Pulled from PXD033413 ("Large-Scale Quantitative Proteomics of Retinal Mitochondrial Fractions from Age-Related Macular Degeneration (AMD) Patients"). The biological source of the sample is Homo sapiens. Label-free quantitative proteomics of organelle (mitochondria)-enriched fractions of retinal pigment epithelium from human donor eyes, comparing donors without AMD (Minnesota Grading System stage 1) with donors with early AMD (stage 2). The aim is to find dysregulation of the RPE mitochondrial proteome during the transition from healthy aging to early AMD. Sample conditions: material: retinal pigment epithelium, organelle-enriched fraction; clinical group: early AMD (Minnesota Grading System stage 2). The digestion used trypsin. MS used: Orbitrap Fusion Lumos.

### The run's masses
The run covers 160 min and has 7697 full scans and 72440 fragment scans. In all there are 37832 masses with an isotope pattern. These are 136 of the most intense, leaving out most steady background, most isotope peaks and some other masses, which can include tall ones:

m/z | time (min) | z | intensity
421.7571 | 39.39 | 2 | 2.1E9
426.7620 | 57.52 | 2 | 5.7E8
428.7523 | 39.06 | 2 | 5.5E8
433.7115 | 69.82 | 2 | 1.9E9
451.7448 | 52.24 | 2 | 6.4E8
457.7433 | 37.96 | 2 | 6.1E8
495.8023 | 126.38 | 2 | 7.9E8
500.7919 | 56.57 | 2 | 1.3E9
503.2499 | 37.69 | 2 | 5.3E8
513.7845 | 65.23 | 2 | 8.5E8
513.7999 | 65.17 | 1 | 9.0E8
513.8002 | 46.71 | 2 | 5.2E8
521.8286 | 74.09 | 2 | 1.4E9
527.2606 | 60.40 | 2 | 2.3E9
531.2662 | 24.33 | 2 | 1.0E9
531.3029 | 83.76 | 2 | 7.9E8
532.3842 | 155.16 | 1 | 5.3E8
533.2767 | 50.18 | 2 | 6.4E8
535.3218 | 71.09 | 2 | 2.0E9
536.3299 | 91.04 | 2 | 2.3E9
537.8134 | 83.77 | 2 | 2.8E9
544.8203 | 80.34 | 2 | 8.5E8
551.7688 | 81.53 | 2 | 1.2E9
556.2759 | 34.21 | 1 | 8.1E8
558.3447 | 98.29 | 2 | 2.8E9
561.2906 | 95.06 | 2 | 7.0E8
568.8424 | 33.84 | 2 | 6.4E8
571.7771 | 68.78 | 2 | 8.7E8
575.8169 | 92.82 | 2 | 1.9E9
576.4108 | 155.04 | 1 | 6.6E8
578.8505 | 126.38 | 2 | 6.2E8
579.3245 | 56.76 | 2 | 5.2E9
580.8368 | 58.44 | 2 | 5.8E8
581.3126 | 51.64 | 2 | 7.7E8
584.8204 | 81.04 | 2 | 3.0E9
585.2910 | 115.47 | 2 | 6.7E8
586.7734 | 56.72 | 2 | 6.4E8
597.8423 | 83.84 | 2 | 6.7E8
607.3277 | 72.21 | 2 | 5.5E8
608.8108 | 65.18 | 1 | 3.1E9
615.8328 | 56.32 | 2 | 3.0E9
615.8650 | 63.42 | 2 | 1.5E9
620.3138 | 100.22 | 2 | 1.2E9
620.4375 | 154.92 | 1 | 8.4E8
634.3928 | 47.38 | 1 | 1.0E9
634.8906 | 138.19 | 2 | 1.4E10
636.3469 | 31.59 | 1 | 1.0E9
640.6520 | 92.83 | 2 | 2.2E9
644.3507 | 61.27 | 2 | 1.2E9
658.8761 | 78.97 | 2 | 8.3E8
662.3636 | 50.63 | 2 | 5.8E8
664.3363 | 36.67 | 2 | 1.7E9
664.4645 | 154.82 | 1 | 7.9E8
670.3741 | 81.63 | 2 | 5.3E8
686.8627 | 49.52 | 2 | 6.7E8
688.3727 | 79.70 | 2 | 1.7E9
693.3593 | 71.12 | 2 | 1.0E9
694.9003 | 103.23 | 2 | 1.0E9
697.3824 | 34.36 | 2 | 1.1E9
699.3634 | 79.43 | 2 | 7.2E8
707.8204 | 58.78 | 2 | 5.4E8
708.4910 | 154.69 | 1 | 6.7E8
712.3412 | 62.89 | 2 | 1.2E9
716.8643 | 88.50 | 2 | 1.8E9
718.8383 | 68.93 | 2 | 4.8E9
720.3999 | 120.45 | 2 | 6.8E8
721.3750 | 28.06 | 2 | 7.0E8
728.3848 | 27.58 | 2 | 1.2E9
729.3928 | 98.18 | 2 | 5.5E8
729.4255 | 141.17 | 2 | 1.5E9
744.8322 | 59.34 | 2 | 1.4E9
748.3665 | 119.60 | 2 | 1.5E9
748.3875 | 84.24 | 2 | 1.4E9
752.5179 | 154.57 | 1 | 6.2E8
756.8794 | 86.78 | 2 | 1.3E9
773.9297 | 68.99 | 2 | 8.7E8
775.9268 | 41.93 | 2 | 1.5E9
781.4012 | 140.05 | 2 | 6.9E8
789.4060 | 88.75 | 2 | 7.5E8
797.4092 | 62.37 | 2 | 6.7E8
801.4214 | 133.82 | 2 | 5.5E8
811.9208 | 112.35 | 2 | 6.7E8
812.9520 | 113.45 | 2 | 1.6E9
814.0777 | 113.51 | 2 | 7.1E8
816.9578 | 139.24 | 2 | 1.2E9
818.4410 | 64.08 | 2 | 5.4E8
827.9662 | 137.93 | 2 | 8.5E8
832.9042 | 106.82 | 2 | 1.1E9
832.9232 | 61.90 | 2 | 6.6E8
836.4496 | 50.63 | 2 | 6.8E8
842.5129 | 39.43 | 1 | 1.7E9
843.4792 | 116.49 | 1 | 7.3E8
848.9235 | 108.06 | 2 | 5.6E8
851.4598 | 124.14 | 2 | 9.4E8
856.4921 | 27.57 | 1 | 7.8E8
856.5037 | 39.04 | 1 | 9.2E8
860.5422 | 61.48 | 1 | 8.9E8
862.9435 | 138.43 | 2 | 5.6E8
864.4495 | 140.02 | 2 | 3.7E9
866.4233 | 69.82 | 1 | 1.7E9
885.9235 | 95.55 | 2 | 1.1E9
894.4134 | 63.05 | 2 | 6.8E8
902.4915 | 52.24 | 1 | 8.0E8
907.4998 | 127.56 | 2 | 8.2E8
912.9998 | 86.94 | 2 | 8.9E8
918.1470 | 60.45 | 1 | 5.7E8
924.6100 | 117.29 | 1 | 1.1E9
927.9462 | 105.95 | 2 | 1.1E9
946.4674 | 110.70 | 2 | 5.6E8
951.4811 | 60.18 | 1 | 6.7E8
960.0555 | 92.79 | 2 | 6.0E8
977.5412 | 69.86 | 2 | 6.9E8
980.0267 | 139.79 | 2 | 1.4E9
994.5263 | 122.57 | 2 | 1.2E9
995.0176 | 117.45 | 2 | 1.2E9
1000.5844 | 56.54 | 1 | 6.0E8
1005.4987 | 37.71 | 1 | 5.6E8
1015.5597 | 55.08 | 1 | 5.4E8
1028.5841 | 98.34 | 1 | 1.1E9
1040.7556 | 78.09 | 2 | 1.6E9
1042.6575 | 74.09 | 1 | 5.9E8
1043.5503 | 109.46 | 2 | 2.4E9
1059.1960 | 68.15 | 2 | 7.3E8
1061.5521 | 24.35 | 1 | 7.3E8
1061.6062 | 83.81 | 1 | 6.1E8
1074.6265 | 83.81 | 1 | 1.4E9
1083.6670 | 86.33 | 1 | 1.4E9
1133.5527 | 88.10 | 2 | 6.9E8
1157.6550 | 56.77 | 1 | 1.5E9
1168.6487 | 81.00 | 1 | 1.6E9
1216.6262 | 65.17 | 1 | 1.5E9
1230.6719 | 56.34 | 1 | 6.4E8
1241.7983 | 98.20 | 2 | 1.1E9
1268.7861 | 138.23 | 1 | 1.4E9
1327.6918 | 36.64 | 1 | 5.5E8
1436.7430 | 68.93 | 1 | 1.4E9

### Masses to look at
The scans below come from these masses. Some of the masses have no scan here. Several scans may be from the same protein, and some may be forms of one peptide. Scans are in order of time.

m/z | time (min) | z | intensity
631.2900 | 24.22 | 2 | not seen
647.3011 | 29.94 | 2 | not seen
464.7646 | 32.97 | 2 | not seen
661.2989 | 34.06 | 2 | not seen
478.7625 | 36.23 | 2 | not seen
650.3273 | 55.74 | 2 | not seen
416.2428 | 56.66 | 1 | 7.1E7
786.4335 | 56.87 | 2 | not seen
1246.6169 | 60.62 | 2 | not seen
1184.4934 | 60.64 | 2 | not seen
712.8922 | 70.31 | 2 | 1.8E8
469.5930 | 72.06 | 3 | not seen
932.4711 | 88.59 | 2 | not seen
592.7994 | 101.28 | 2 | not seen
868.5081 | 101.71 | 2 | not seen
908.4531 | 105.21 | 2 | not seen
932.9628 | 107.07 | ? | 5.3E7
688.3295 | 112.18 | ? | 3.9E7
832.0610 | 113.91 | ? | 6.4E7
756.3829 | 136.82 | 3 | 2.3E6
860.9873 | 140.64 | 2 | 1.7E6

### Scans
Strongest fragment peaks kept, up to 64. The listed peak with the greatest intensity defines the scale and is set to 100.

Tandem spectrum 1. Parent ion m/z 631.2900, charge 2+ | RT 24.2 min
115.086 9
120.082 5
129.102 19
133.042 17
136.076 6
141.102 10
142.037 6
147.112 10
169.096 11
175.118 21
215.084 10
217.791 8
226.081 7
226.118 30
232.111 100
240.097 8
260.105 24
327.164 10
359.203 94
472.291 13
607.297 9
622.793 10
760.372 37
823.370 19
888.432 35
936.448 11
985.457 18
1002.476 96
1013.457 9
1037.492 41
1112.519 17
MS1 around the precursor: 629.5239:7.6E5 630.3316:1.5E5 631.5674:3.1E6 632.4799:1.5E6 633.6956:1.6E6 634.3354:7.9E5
Leading candidate: C[Carbamidomethyl]VNQQC[Carbamidomethyl]IPSR [0.99]
Explained peaks:
- a1, 133.04
- y1, 175.12
- a2, 232.11
- b2, 260.11
- y3, 359.20
- y4, 472.29
- y6, 760.37
- y7, 888.43
- y8-NH3, 985.46
- y8, 1002.48

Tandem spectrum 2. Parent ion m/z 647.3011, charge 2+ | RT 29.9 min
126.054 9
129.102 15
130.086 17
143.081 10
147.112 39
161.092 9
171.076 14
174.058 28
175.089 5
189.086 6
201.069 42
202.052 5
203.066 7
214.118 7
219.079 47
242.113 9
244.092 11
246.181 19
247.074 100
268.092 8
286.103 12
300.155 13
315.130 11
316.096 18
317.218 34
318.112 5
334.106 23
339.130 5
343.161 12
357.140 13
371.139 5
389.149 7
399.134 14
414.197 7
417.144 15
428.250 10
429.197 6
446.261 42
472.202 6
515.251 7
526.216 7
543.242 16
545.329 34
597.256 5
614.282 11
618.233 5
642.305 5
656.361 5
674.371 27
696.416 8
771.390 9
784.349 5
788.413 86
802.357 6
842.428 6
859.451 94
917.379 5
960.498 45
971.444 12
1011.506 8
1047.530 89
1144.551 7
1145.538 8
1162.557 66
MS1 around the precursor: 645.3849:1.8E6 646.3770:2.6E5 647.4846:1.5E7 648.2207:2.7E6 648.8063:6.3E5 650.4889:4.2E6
Leading candidate: MDSTANEVEAVK [0.99]
Explained peaks:
- y1-H2O, 129.10
- y1-NH3, 130.09
- y1, 147.11
- ST-CO internal, 161.09
- ST-H2O internal, 171.08
- ST internal, 189.09
- DS internal, 203.07
- a2, 219.08
- NE internal, 244.09
- y2, 246.18
- b2, 247.07
- VEA internal, 300.16
- ANE internal, 315.13
- b3-H2O, 316.10
- y3, 317.22
- b3, 334.11
- NEV internal, 343.16
- ANEV internal, 414.20
- b4-H2O, 417.14
- y4-H2O, 428.25
- EVEA internal, 429.20
- y4, 446.26
- NEVE internal, 472.20
- y5, 545.33
- y6-H2O, 656.36
- y6, 674.37
- y7-NH3, 771.39
- y7, 788.41
- y8-NH3, 842.43
- y8, 859.45
- y9, 960.50
- y10, 1047.53
- y11-H2O, 1144.55
- y11-NH3, 1145.54
- y11, 1162.56

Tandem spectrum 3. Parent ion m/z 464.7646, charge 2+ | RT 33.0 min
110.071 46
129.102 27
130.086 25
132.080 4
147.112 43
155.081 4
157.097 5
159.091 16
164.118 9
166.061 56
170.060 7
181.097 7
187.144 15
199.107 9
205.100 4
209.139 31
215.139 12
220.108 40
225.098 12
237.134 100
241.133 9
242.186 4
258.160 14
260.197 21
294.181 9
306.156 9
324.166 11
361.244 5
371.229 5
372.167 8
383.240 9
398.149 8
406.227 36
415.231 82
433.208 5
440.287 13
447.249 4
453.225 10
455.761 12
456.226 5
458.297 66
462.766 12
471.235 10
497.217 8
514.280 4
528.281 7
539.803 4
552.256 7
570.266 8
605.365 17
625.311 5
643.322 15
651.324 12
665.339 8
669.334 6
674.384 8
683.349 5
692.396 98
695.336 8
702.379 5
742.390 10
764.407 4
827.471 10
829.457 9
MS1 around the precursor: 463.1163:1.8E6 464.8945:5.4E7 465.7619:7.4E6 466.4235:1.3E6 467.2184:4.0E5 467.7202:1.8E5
Leading candidate: VHSFPTLK [0.99]
Explained peaks:
- imm H, 110.07
- y1-H2O, 129.10
- y1-NH3, 130.09
- y1, 147.11
- PT-H2O internal, 181.10
- TL-CO internal, 187.14
- PT internal, 199.11
- a2, 209.14
- TL internal, 215.14
- HS internal, 225.10
- b2, 237.13
- y2-H2O, 242.19
- y2, 260.20
- y5-H2O++, 294.18
- b3-H2O, 306.16
- b3, 324.17
- y3, 361.24
- HSF internal, 372.17
- y7-H2O++, 406.23
- y7++, 415.23
- SFPT internal, 433.21
- y4-H2O, 440.29
- b4-H2O, 453.23
- prec-H2O++, 455.76
- y4, 458.30
- b4, 471.24
- y5, 605.37
- b6-H2O, 651.32
- b6, 669.33
- y6-H2O, 674.38
- y6, 692.40
- b7-H2O, 764.41
- y7, 829.46
Another precursor seems to contribute: WVEMHVK (2+), giving y3 383.24, y4 514.28, y5 643.32, y6 742.39

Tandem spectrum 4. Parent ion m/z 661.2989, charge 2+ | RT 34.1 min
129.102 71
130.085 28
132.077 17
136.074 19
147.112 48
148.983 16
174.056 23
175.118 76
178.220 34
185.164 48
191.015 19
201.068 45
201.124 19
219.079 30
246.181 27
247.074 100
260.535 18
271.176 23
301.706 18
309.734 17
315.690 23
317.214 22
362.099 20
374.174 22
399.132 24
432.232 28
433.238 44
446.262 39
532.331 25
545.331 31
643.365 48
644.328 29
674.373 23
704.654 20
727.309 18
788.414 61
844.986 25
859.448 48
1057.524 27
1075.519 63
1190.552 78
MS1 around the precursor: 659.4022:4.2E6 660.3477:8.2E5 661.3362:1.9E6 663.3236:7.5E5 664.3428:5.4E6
Relative to scan 2, the neutral mass is about 28.00 Da heavier. The peaks in common include that scan's y1, y2, y3, y4, y5, y6, y7 and y8. Shifted by that mass: scan 2's b3 to 362.10, y10 to 1075.52, y11 to 1190.55.
Leading candidate: MDS[Formyl]TANEVEAVK [0.85]
Explained peaks:
- y1-H2O, 129.10
- y1-NH3, 130.09
- y1, 147.11
- a2, 219.08
- y2, 246.18
- b2, 247.07
- y3, 317.21
- b3, 362.10
- y4, 446.26
- y5, 545.33
- y6, 674.37
- y7, 788.41
- y8, 859.45
- y10-H2O, 1057.52
- y10, 1075.52
- y11, 1190.55

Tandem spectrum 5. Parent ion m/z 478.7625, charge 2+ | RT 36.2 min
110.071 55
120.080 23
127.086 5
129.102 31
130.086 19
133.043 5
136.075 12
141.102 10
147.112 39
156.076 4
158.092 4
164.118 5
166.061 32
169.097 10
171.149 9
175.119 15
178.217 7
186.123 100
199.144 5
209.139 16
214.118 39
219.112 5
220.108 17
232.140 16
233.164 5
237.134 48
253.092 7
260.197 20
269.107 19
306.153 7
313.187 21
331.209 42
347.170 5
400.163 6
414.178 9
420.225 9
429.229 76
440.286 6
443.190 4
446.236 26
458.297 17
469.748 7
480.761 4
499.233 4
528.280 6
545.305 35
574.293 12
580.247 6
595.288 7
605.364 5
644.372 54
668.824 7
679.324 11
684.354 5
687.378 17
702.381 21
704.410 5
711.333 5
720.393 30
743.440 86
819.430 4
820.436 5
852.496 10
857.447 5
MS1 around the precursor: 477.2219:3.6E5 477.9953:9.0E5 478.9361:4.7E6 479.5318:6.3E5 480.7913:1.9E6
Relative to scan 3, this peptide measures about 28.00 Da heavier. Recurring here: scan 3's b2, y1, y2, y4 and y5. Moved by the same mass, divided by the ion's charge: that scan's b4 to 499.23, y6 to 720.39, y7 to 857.45, y7++ to 429.23.
Leading candidate: VHS[Formyl]FPTLK [0.90]
Explained peaks:
- imm H, 110.07
- imm F, 120.08
- y1-H2O, 129.10
- y1-NH3, 130.09
- y1, 147.11
- a2, 209.14
- b2, 237.13
- y2, 260.20
- HS[Formyl]F internal, 400.16
- y7-H2O++, 420.23
- y7++, 429.23
- y4-H2O, 440.29
- y4, 458.30
- b4, 499.23
- y5, 605.36
- b6-H2O, 679.32
- y6-H2O, 702.38
- y6, 720.39
- y7, 857.45

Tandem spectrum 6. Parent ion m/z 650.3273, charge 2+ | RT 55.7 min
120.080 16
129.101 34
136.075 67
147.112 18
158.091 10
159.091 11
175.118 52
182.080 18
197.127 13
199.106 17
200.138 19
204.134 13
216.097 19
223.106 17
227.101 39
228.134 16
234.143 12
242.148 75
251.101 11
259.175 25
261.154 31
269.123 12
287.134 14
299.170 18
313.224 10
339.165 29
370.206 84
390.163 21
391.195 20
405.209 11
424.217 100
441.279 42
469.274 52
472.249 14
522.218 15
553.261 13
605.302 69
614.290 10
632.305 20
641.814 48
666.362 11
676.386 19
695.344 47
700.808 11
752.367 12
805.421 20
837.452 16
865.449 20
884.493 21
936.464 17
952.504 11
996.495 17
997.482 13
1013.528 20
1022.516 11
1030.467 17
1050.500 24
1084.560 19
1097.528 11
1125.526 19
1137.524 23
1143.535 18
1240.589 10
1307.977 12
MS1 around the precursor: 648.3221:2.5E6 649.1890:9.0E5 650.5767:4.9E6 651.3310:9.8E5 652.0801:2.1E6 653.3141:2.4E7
Leading candidate: RIFYDGIMER [0.99]
Explained peaks:
- imm F, 120.08
- imm Y, 136.08
- y1-NH3, 158.09
- y1, 175.12
- y2-NH3, 287.13
- b7-H2O++, 424.22
- y5, 605.30
- prec-NH3++, 641.81
- b5, 695.34
- b6, 752.37
- a7, 837.45
- b7, 865.45
- b8, 996.50
- y8, 1030.47
- a9, 1097.53
- b9, 1125.53
- y9, 1143.54
Another precursor seems to contribute: YSNMEESLLSK (2+), giving y1 147.11, y2 234.14, b2 251.10, y6 676.39, y7 805.42, y8 936.46, y9 1050.50

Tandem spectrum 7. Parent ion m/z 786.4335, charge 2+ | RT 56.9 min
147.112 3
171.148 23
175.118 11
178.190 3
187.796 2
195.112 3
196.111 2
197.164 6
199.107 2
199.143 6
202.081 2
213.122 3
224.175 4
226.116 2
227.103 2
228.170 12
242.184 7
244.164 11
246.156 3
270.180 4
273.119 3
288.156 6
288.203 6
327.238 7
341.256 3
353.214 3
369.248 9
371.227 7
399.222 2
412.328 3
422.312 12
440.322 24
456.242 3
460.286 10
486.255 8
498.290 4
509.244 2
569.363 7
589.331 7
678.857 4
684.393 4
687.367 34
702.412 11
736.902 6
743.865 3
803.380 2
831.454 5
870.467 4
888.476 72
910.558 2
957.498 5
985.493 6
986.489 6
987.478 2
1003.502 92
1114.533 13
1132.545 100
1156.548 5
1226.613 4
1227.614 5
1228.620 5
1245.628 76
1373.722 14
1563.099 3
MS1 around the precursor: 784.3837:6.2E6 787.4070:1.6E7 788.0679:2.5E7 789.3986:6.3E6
Leading candidate: REFRLEGEPVALR [0.95]
Explained peaks:
- y1, 175.12
- y2, 288.20
- b4, 589.33
- y6, 684.39
- b5, 702.41
- b6, 831.45
- y8, 870.47
- b7, 888.48

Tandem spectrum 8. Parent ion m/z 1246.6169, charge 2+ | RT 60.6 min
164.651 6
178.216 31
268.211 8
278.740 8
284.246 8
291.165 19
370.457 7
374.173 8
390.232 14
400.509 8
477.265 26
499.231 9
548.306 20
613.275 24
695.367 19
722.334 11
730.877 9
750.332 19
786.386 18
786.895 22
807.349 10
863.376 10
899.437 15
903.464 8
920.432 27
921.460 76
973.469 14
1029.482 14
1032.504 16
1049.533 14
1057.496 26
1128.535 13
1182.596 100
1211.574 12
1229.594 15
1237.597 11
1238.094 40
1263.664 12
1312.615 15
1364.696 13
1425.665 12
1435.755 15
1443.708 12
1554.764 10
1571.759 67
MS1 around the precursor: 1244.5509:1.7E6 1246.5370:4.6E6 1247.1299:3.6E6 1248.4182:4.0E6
Leading candidate: DVFHNHGIHATTIQPEFASVGSK [0.99]
Explained peaks:
- y3, 291.17
- y4, 390.23
- y5, 477.27
- b4, 499.23
- y6, 548.31
- b5, 613.28
- y7, 695.37
- a6, 722.33
- b6, 750.33
- b14++, 786.39
- y15++, 786.90
- b7, 807.35
- b16++, 899.44
- y9-H2O, 903.46
- b8, 920.43
- y9, 921.46
- y10-NH3, 1032.50
- y10, 1049.53
- b9, 1057.50
- b10, 1128.54
- b11-H2O, 1211.57
- b11, 1229.59
- prec-H2O++, 1237.60
- prec-NH3++, 1238.09
- y12, 1263.66
- b12-H2O, 1312.62
- y13, 1364.70
- y14, 1435.76
- b13, 1443.71
- b14-NH3, 1554.76
- b14, 1571.76

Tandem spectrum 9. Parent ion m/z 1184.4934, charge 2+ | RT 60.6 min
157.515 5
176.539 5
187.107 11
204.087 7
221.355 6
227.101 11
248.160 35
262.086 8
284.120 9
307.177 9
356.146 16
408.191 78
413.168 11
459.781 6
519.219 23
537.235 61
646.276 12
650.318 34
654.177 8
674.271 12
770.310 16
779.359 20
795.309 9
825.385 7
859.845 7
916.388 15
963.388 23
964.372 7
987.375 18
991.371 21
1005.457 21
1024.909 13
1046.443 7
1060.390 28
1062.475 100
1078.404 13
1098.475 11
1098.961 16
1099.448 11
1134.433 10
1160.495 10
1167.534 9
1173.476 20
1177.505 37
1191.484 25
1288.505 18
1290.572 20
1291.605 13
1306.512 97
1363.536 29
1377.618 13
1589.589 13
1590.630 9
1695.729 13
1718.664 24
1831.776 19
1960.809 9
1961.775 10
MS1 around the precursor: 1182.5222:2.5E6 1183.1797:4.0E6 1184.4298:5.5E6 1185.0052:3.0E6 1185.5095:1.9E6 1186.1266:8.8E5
Leading candidate: ATFGC[Carbamidomethyl]HD[Dehydrated]GYSLDGPEEIEC[Carbamidomethyl]TK [0.85]
Explained peaks:
- PE internal, 227.10
- y2, 248.16
- C[Carbamidomethyl]T internal, 262.09
- PEE internal, 356.15
- y3, 408.19
- GPEE internal, 413.17
- y4-H2O, 519.22
- y4, 537.24
- a6, 646.28
- y5, 650.32
- b6, 674.27
- y6, 779.36
- b15++, 795.31
- b16++, 859.85
- b17++, 916.39
- b9, 991.37
- y8, 1005.46
- y18++, 1024.91
- b10-H2O, 1060.39
- y9, 1062.48
- b10, 1078.40
- b11-H2O, 1173.48
- y10, 1177.51
- b11, 1191.48
- b12-H2O, 1288.51
- y11, 1290.57
- b12, 1306.51
- b13, 1363.54
- y12, 1377.62
- b16, 1718.66
- b17, 1831.78
- b18, 1960.81

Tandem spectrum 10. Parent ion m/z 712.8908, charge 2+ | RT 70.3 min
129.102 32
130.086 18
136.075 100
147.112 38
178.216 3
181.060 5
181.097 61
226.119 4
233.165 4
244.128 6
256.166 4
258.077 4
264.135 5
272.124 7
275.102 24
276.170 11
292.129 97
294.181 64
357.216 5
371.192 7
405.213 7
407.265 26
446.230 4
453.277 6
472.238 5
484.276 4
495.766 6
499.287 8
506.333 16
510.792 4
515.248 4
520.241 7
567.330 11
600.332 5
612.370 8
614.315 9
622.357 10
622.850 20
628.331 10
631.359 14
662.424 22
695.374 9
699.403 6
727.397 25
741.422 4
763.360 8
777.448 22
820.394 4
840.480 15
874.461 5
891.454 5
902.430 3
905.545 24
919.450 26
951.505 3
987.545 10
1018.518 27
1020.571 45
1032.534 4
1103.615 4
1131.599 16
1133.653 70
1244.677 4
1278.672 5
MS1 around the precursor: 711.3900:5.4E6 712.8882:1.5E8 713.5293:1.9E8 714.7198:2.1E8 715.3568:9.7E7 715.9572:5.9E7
Leading candidate: YQLDKDGVVLFK [0.99]
Explained peaks:
- y1-H2O, 129.10
- y1-NH3, 130.09
- imm Y, 136.08
- y1, 147.11
- DK internal, 244.13
- GVV internal, 256.17
- a2, 264.14
- DGV internal, 272.12
- b2-NH3, 275.10
- y2-H2O, 276.17
- b2, 292.13
- y2, 294.18
- LDK internal, 357.22
- DGVV internal, 371.19
- b3, 405.21
- y3, 407.27
- y8++, 453.28
- LDKD internal, 472.24
- y4, 506.33
- y9++, 510.79
- b4, 520.24
- y10++, 567.33
- y11-H2O++, 622.36
- y11-NH3++, 622.85
- y11++, 631.36
- y6, 662.42
- b6, 763.36
- y7, 777.45
- a8, 891.45
- b8-NH3, 902.43
- y8, 905.55
- b8, 919.45
- b9, 1018.52
- y9, 1020.57
- a10, 1103.62
- b10, 1131.60
- y10, 1133.65
- y11-NH3, 1244.68
- b11, 1278.67

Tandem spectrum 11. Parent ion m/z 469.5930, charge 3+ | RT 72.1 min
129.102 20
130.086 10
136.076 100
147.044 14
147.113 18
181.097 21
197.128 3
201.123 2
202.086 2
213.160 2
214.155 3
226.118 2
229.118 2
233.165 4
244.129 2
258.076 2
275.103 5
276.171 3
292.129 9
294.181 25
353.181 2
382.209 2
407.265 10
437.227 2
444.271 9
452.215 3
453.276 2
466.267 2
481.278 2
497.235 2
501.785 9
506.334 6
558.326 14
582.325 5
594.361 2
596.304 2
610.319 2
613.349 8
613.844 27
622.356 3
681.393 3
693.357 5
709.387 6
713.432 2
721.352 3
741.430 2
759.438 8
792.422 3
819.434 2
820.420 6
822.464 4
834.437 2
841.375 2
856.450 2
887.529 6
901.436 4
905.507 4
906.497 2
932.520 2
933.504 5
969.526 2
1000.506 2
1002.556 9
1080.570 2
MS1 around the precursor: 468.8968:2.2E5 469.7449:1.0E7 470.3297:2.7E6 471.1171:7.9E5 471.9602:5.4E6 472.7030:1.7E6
Relative to scan 10, the neutral mass is about 18.01 Da lighter. The peaks in common include scan 10's b2, y1, y2, y3 and y4. Shifted by that mass, divided by the ion's charge: scan 10's b8 to 901.44, b9 to 1000.51, y7 to 759.44, y8 to 887.53, y8++ to 444.27.
Leading candidate: YQLDKD[Dehydrated]GVVLFK [0.85]
Explained peaks:
- y1-H2O, 129.10
- y1-NH3, 130.09
- imm Y, 136.08
- y1, 147.11
- LD-CO internal, 201.12
- VL internal, 213.16
- KD[Dehydrated] internal, 226.12
- LD internal, 229.12
- DK internal, 244.13
- b2-NH3, 275.10
- y2-H2O, 276.17
- b2, 292.13
- y2, 294.18
- D[Dehydrated]GVV internal, 353.18
- KD[Dehydrated]GV internal, 382.21
- y3, 407.27
- y8++, 444.27
- y9++, 501.79
- y4, 506.33
- y10++, 558.33
- y11-H2O++, 613.35
- y11-NH3++, 613.84
- y11++, 622.36
- y7-H2O, 741.43
- y7, 759.44
- y8, 887.53
- b8, 901.44
- b9, 1000.51
- y9, 1002.56

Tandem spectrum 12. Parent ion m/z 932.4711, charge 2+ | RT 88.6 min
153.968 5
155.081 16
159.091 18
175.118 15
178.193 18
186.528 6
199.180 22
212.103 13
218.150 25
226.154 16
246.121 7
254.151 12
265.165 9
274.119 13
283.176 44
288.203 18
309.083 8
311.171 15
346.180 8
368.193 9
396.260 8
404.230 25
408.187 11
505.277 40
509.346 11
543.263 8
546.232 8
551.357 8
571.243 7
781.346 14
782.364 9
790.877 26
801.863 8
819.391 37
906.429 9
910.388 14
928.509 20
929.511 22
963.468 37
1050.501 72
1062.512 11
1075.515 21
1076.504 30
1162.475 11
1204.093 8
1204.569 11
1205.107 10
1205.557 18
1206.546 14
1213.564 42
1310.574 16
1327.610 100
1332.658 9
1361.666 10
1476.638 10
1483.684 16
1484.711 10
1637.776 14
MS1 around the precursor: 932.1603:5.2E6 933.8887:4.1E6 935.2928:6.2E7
Leading candidate: LLGPGVNYSGC[Carbamidomethyl]QITWAK [0.99]
Explained peaks:
- GP internal, 155.08
- imm W, 159.09
- a2, 199.18
- GPG internal, 212.10
- y2, 218.15
- PGV internal, 254.15
- GPGV internal, 311.17
- PGVN internal, 368.19
- y3, 404.23
- y4, 505.28
- y14-NH3++, 782.36
- y14++, 790.88
- y15++, 819.39
- y8, 963.47
- y9, 1050.50
- y10, 1213.56
- y11-NH3, 1310.57
- y11, 1327.61
- y15, 1637.78

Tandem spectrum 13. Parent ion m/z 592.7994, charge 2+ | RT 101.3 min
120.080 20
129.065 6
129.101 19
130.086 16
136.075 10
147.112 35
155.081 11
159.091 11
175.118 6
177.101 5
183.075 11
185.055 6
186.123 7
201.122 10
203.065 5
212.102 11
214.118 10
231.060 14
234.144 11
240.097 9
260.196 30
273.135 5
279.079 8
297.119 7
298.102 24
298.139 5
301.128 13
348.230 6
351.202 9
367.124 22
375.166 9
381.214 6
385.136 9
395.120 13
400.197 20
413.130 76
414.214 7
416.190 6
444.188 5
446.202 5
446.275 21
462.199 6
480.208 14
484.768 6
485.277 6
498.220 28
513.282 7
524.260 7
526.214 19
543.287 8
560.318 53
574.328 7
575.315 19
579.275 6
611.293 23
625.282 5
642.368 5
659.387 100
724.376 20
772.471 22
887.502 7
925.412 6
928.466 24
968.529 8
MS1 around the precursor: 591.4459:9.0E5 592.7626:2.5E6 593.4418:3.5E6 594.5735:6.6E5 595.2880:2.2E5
Leading candidate: [Glu->pyro-Glu]-EADDIVNWLK [0.75]
Explained peaks:
- y1-H2O, 129.10
- y1-NH3, 130.09
- y1, 147.11
- a2, 155.08
- imm W, 159.09
- b2, 183.08
- VN-CO internal, 186.12
- DD-CO internal, 203.07
- VN internal, 214.12
- DD internal, 231.06
- y2, 260.20
- NW-CO internal, 273.14
- b3, 298.10
- NW internal, 301.13
- a4, 385.14
- b4-H2O, 395.12
- VNW internal, 400.20
- b4, 413.13
- NWL internal, 414.21
- y3, 446.28
- a5, 498.22
- IVNW internal, 513.28
- b5, 526.21
- y4-NH3, 543.29
- y4, 560.32
- b6, 625.28
- y5, 659.39
- y6, 772.47
- y7, 887.50
- b8, 925.41

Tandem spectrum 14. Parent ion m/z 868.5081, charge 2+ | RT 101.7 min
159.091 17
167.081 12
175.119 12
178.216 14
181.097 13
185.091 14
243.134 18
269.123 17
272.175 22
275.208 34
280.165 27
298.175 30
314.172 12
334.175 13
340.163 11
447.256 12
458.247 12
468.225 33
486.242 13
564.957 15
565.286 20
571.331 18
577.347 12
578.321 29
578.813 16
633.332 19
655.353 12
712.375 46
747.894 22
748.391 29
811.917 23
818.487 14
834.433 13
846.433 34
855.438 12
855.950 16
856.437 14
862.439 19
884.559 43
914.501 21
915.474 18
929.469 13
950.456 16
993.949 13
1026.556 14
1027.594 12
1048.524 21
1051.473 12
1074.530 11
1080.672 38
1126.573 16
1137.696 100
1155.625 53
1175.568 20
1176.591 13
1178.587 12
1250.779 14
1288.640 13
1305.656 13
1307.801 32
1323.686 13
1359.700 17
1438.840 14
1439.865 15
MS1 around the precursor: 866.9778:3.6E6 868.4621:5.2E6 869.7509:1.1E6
Leading candidate: PSIMGIGPVPAISGALKK [0.90]
Explained peaks:
- b2-H2O, 167.08
- b2, 185.09
- y2, 275.21
- b3-H2O, 280.17
- b3, 298.18
- b5-H2O, 468.23
- b5, 486.24
- y9, 884.56
- y11, 1080.67
- y12, 1137.70
- y13, 1250.78
- y14, 1307.80
- y15, 1438.84

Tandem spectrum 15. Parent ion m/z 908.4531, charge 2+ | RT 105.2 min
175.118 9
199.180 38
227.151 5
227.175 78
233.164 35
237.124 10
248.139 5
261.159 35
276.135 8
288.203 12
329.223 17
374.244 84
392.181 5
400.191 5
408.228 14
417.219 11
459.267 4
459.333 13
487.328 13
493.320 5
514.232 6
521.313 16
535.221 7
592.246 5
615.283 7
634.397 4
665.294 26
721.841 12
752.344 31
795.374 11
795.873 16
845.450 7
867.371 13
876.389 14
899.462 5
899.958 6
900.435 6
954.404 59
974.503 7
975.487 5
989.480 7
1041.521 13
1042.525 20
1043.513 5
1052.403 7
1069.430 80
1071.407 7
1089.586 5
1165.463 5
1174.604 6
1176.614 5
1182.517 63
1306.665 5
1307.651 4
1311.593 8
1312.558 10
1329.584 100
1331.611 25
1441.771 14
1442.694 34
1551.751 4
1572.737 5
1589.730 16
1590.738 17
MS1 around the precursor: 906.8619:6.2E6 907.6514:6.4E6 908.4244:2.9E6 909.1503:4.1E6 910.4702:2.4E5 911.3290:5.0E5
Leading candidate: ILFIFIDSDHTD[Dehydrated]NQR [0.85]; or ILFIFIDSDHT[Dehydrated]DNQR [0.05]
Explained peaks for the leading candidate:
- y1, 175.12
- a2, 199.18
- b2, 227.18
- LF-CO internal, 233.16
- LF internal, 261.16
- b3, 374.24
- y3-NH3, 400.19
- FIF internal, 408.23
- y3, 417.22
- a4, 459.33
- b4, 487.33
- y4, 514.23
- LFIF internal, 521.31
- y9++, 535.22
- y5, 615.28
- b5, 634.40
- y11++, 665.29
- y12++, 721.84
- y6, 752.34
- y13++, 795.37
- y13++ M+1, 795.87
- y7, 867.37
- prec-H2O++, 899.46
- prec-H2O++ M+1, 899.96
- y8, 954.40
- y9-NH3, 1052.40
- y9, 1069.43
- y10, 1182.52
- y11-H2O, 1311.59
- y11-NH3, 1312.56
- y11, 1329.58
- y13, 1589.73
- y13 M+1, 1590.74

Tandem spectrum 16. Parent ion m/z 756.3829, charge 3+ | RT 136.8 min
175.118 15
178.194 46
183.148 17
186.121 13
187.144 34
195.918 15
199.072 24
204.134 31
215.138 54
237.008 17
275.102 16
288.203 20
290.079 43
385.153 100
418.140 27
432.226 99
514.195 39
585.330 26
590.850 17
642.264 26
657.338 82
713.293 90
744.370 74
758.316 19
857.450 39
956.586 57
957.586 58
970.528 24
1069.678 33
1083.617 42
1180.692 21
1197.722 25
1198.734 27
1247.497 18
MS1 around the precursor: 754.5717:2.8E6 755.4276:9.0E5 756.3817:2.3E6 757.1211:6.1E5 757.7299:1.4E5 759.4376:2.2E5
Leading candidate: [Gln->pyro-Glu]-QLC[Carbamidomethyl]EQAPSTSVLLLSPQPMGK [0.99]
Explained peaks:
- y2, 204.13
- C[Carbamidomethyl]E internal, 290.08
- b3, 385.15
- C[Carbamidomethyl]EQ internal, 418.14
- y4, 432.23
- b4, 514.20
- y6, 657.34
- b6, 713.29
- y7, 744.37
- y8, 857.45
- y9, 970.53
- y10, 1083.62

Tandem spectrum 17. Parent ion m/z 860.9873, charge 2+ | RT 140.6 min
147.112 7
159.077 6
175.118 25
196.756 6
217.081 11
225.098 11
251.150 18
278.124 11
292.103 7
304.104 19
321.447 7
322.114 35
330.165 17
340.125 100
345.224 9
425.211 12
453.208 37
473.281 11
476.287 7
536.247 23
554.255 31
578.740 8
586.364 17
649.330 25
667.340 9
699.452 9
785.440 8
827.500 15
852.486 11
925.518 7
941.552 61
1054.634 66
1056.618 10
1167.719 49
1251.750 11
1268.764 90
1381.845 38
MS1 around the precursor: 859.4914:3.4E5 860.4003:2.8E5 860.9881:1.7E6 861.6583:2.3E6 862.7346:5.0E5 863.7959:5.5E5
Leading candidate: DSHLTLLNQLLQGLR [0.99]
Explained peaks:
- y1, 175.12
- SH internal, 225.10
- HL internal, 251.15
- b3-H2O, 322.11
- b3, 340.13
- y3, 345.22
- a4, 425.21
- b4, 453.21
- y4, 473.28
- b5-H2O, 536.25
- b5, 554.26
- y5, 586.36
- b6-H2O, 649.33
- b6, 667.34
- y6, 699.45
- y7, 827.50
- y8, 941.55
- y9, 1054.63
- y10, 1167.72
- y11-NH3, 1251.75
- y11, 1268.76
- y12, 1381.85

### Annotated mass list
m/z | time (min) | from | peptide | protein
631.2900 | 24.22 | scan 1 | C[Carbamidomethyl]VNQQC[Carbamidomethyl]IPSR | LRP2
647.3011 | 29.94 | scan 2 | MDSTANEVEAVK | P4HB
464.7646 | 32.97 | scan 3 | VHSFPTLK | P4HB
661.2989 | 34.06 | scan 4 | MDS[Formyl]TANEVEAVK | P4HB
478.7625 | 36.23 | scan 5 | VHS[Formyl]FPTLK | P4HB
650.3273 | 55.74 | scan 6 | RIFYDGIMER | NAT8L
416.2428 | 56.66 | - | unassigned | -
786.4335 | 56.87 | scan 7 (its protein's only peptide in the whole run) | REFRLEGEPVALR | IL1R2 (rests on one peptide)
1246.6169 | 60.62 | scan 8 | DVFHNHGIHATTIQPEFASVGSK | SLC30A1
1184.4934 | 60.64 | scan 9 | ATFGC[Carbamidomethyl]HD[Dehydrated]GYSLDGPEEIEC[Carbamidomethyl]TK | APOH
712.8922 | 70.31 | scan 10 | YQLDKDGVVLFK | P4HB
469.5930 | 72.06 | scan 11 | YQLDKD[Dehydrated]GVVLFK | P4HB
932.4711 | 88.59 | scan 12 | LLGPGVNYSGC[Carbamidomethyl]QITWAK | STAT3
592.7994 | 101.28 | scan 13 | [Glu->pyro-Glu]-EADDIVNWLK (uncertain) | P4HB, if the peptide is right
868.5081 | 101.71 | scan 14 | PSIMGIGPVPAISGALKK | ACAA2
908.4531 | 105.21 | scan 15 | ILFIFIDSDHTD[Dehydrated]NQR (site uncertain) | P4HB
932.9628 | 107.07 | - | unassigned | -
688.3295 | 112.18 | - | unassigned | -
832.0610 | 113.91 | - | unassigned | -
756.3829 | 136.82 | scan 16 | [Gln->pyro-Glu]-QLC[Carbamidomethyl]EQAPSTSVLLLSPQPMGK | AARS2
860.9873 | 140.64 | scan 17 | DSHLTLLNQLLQGLR | MRPL17

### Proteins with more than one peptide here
- Scans 2, 3, 4, 5, 10, 11 and 15: 4 peptides of Protein disulfide-isomerase (P4HB, P07237). These scans cover residues 196-207, 286-300 and 425-444 of its 508 residues. Scan 13 may belong here too.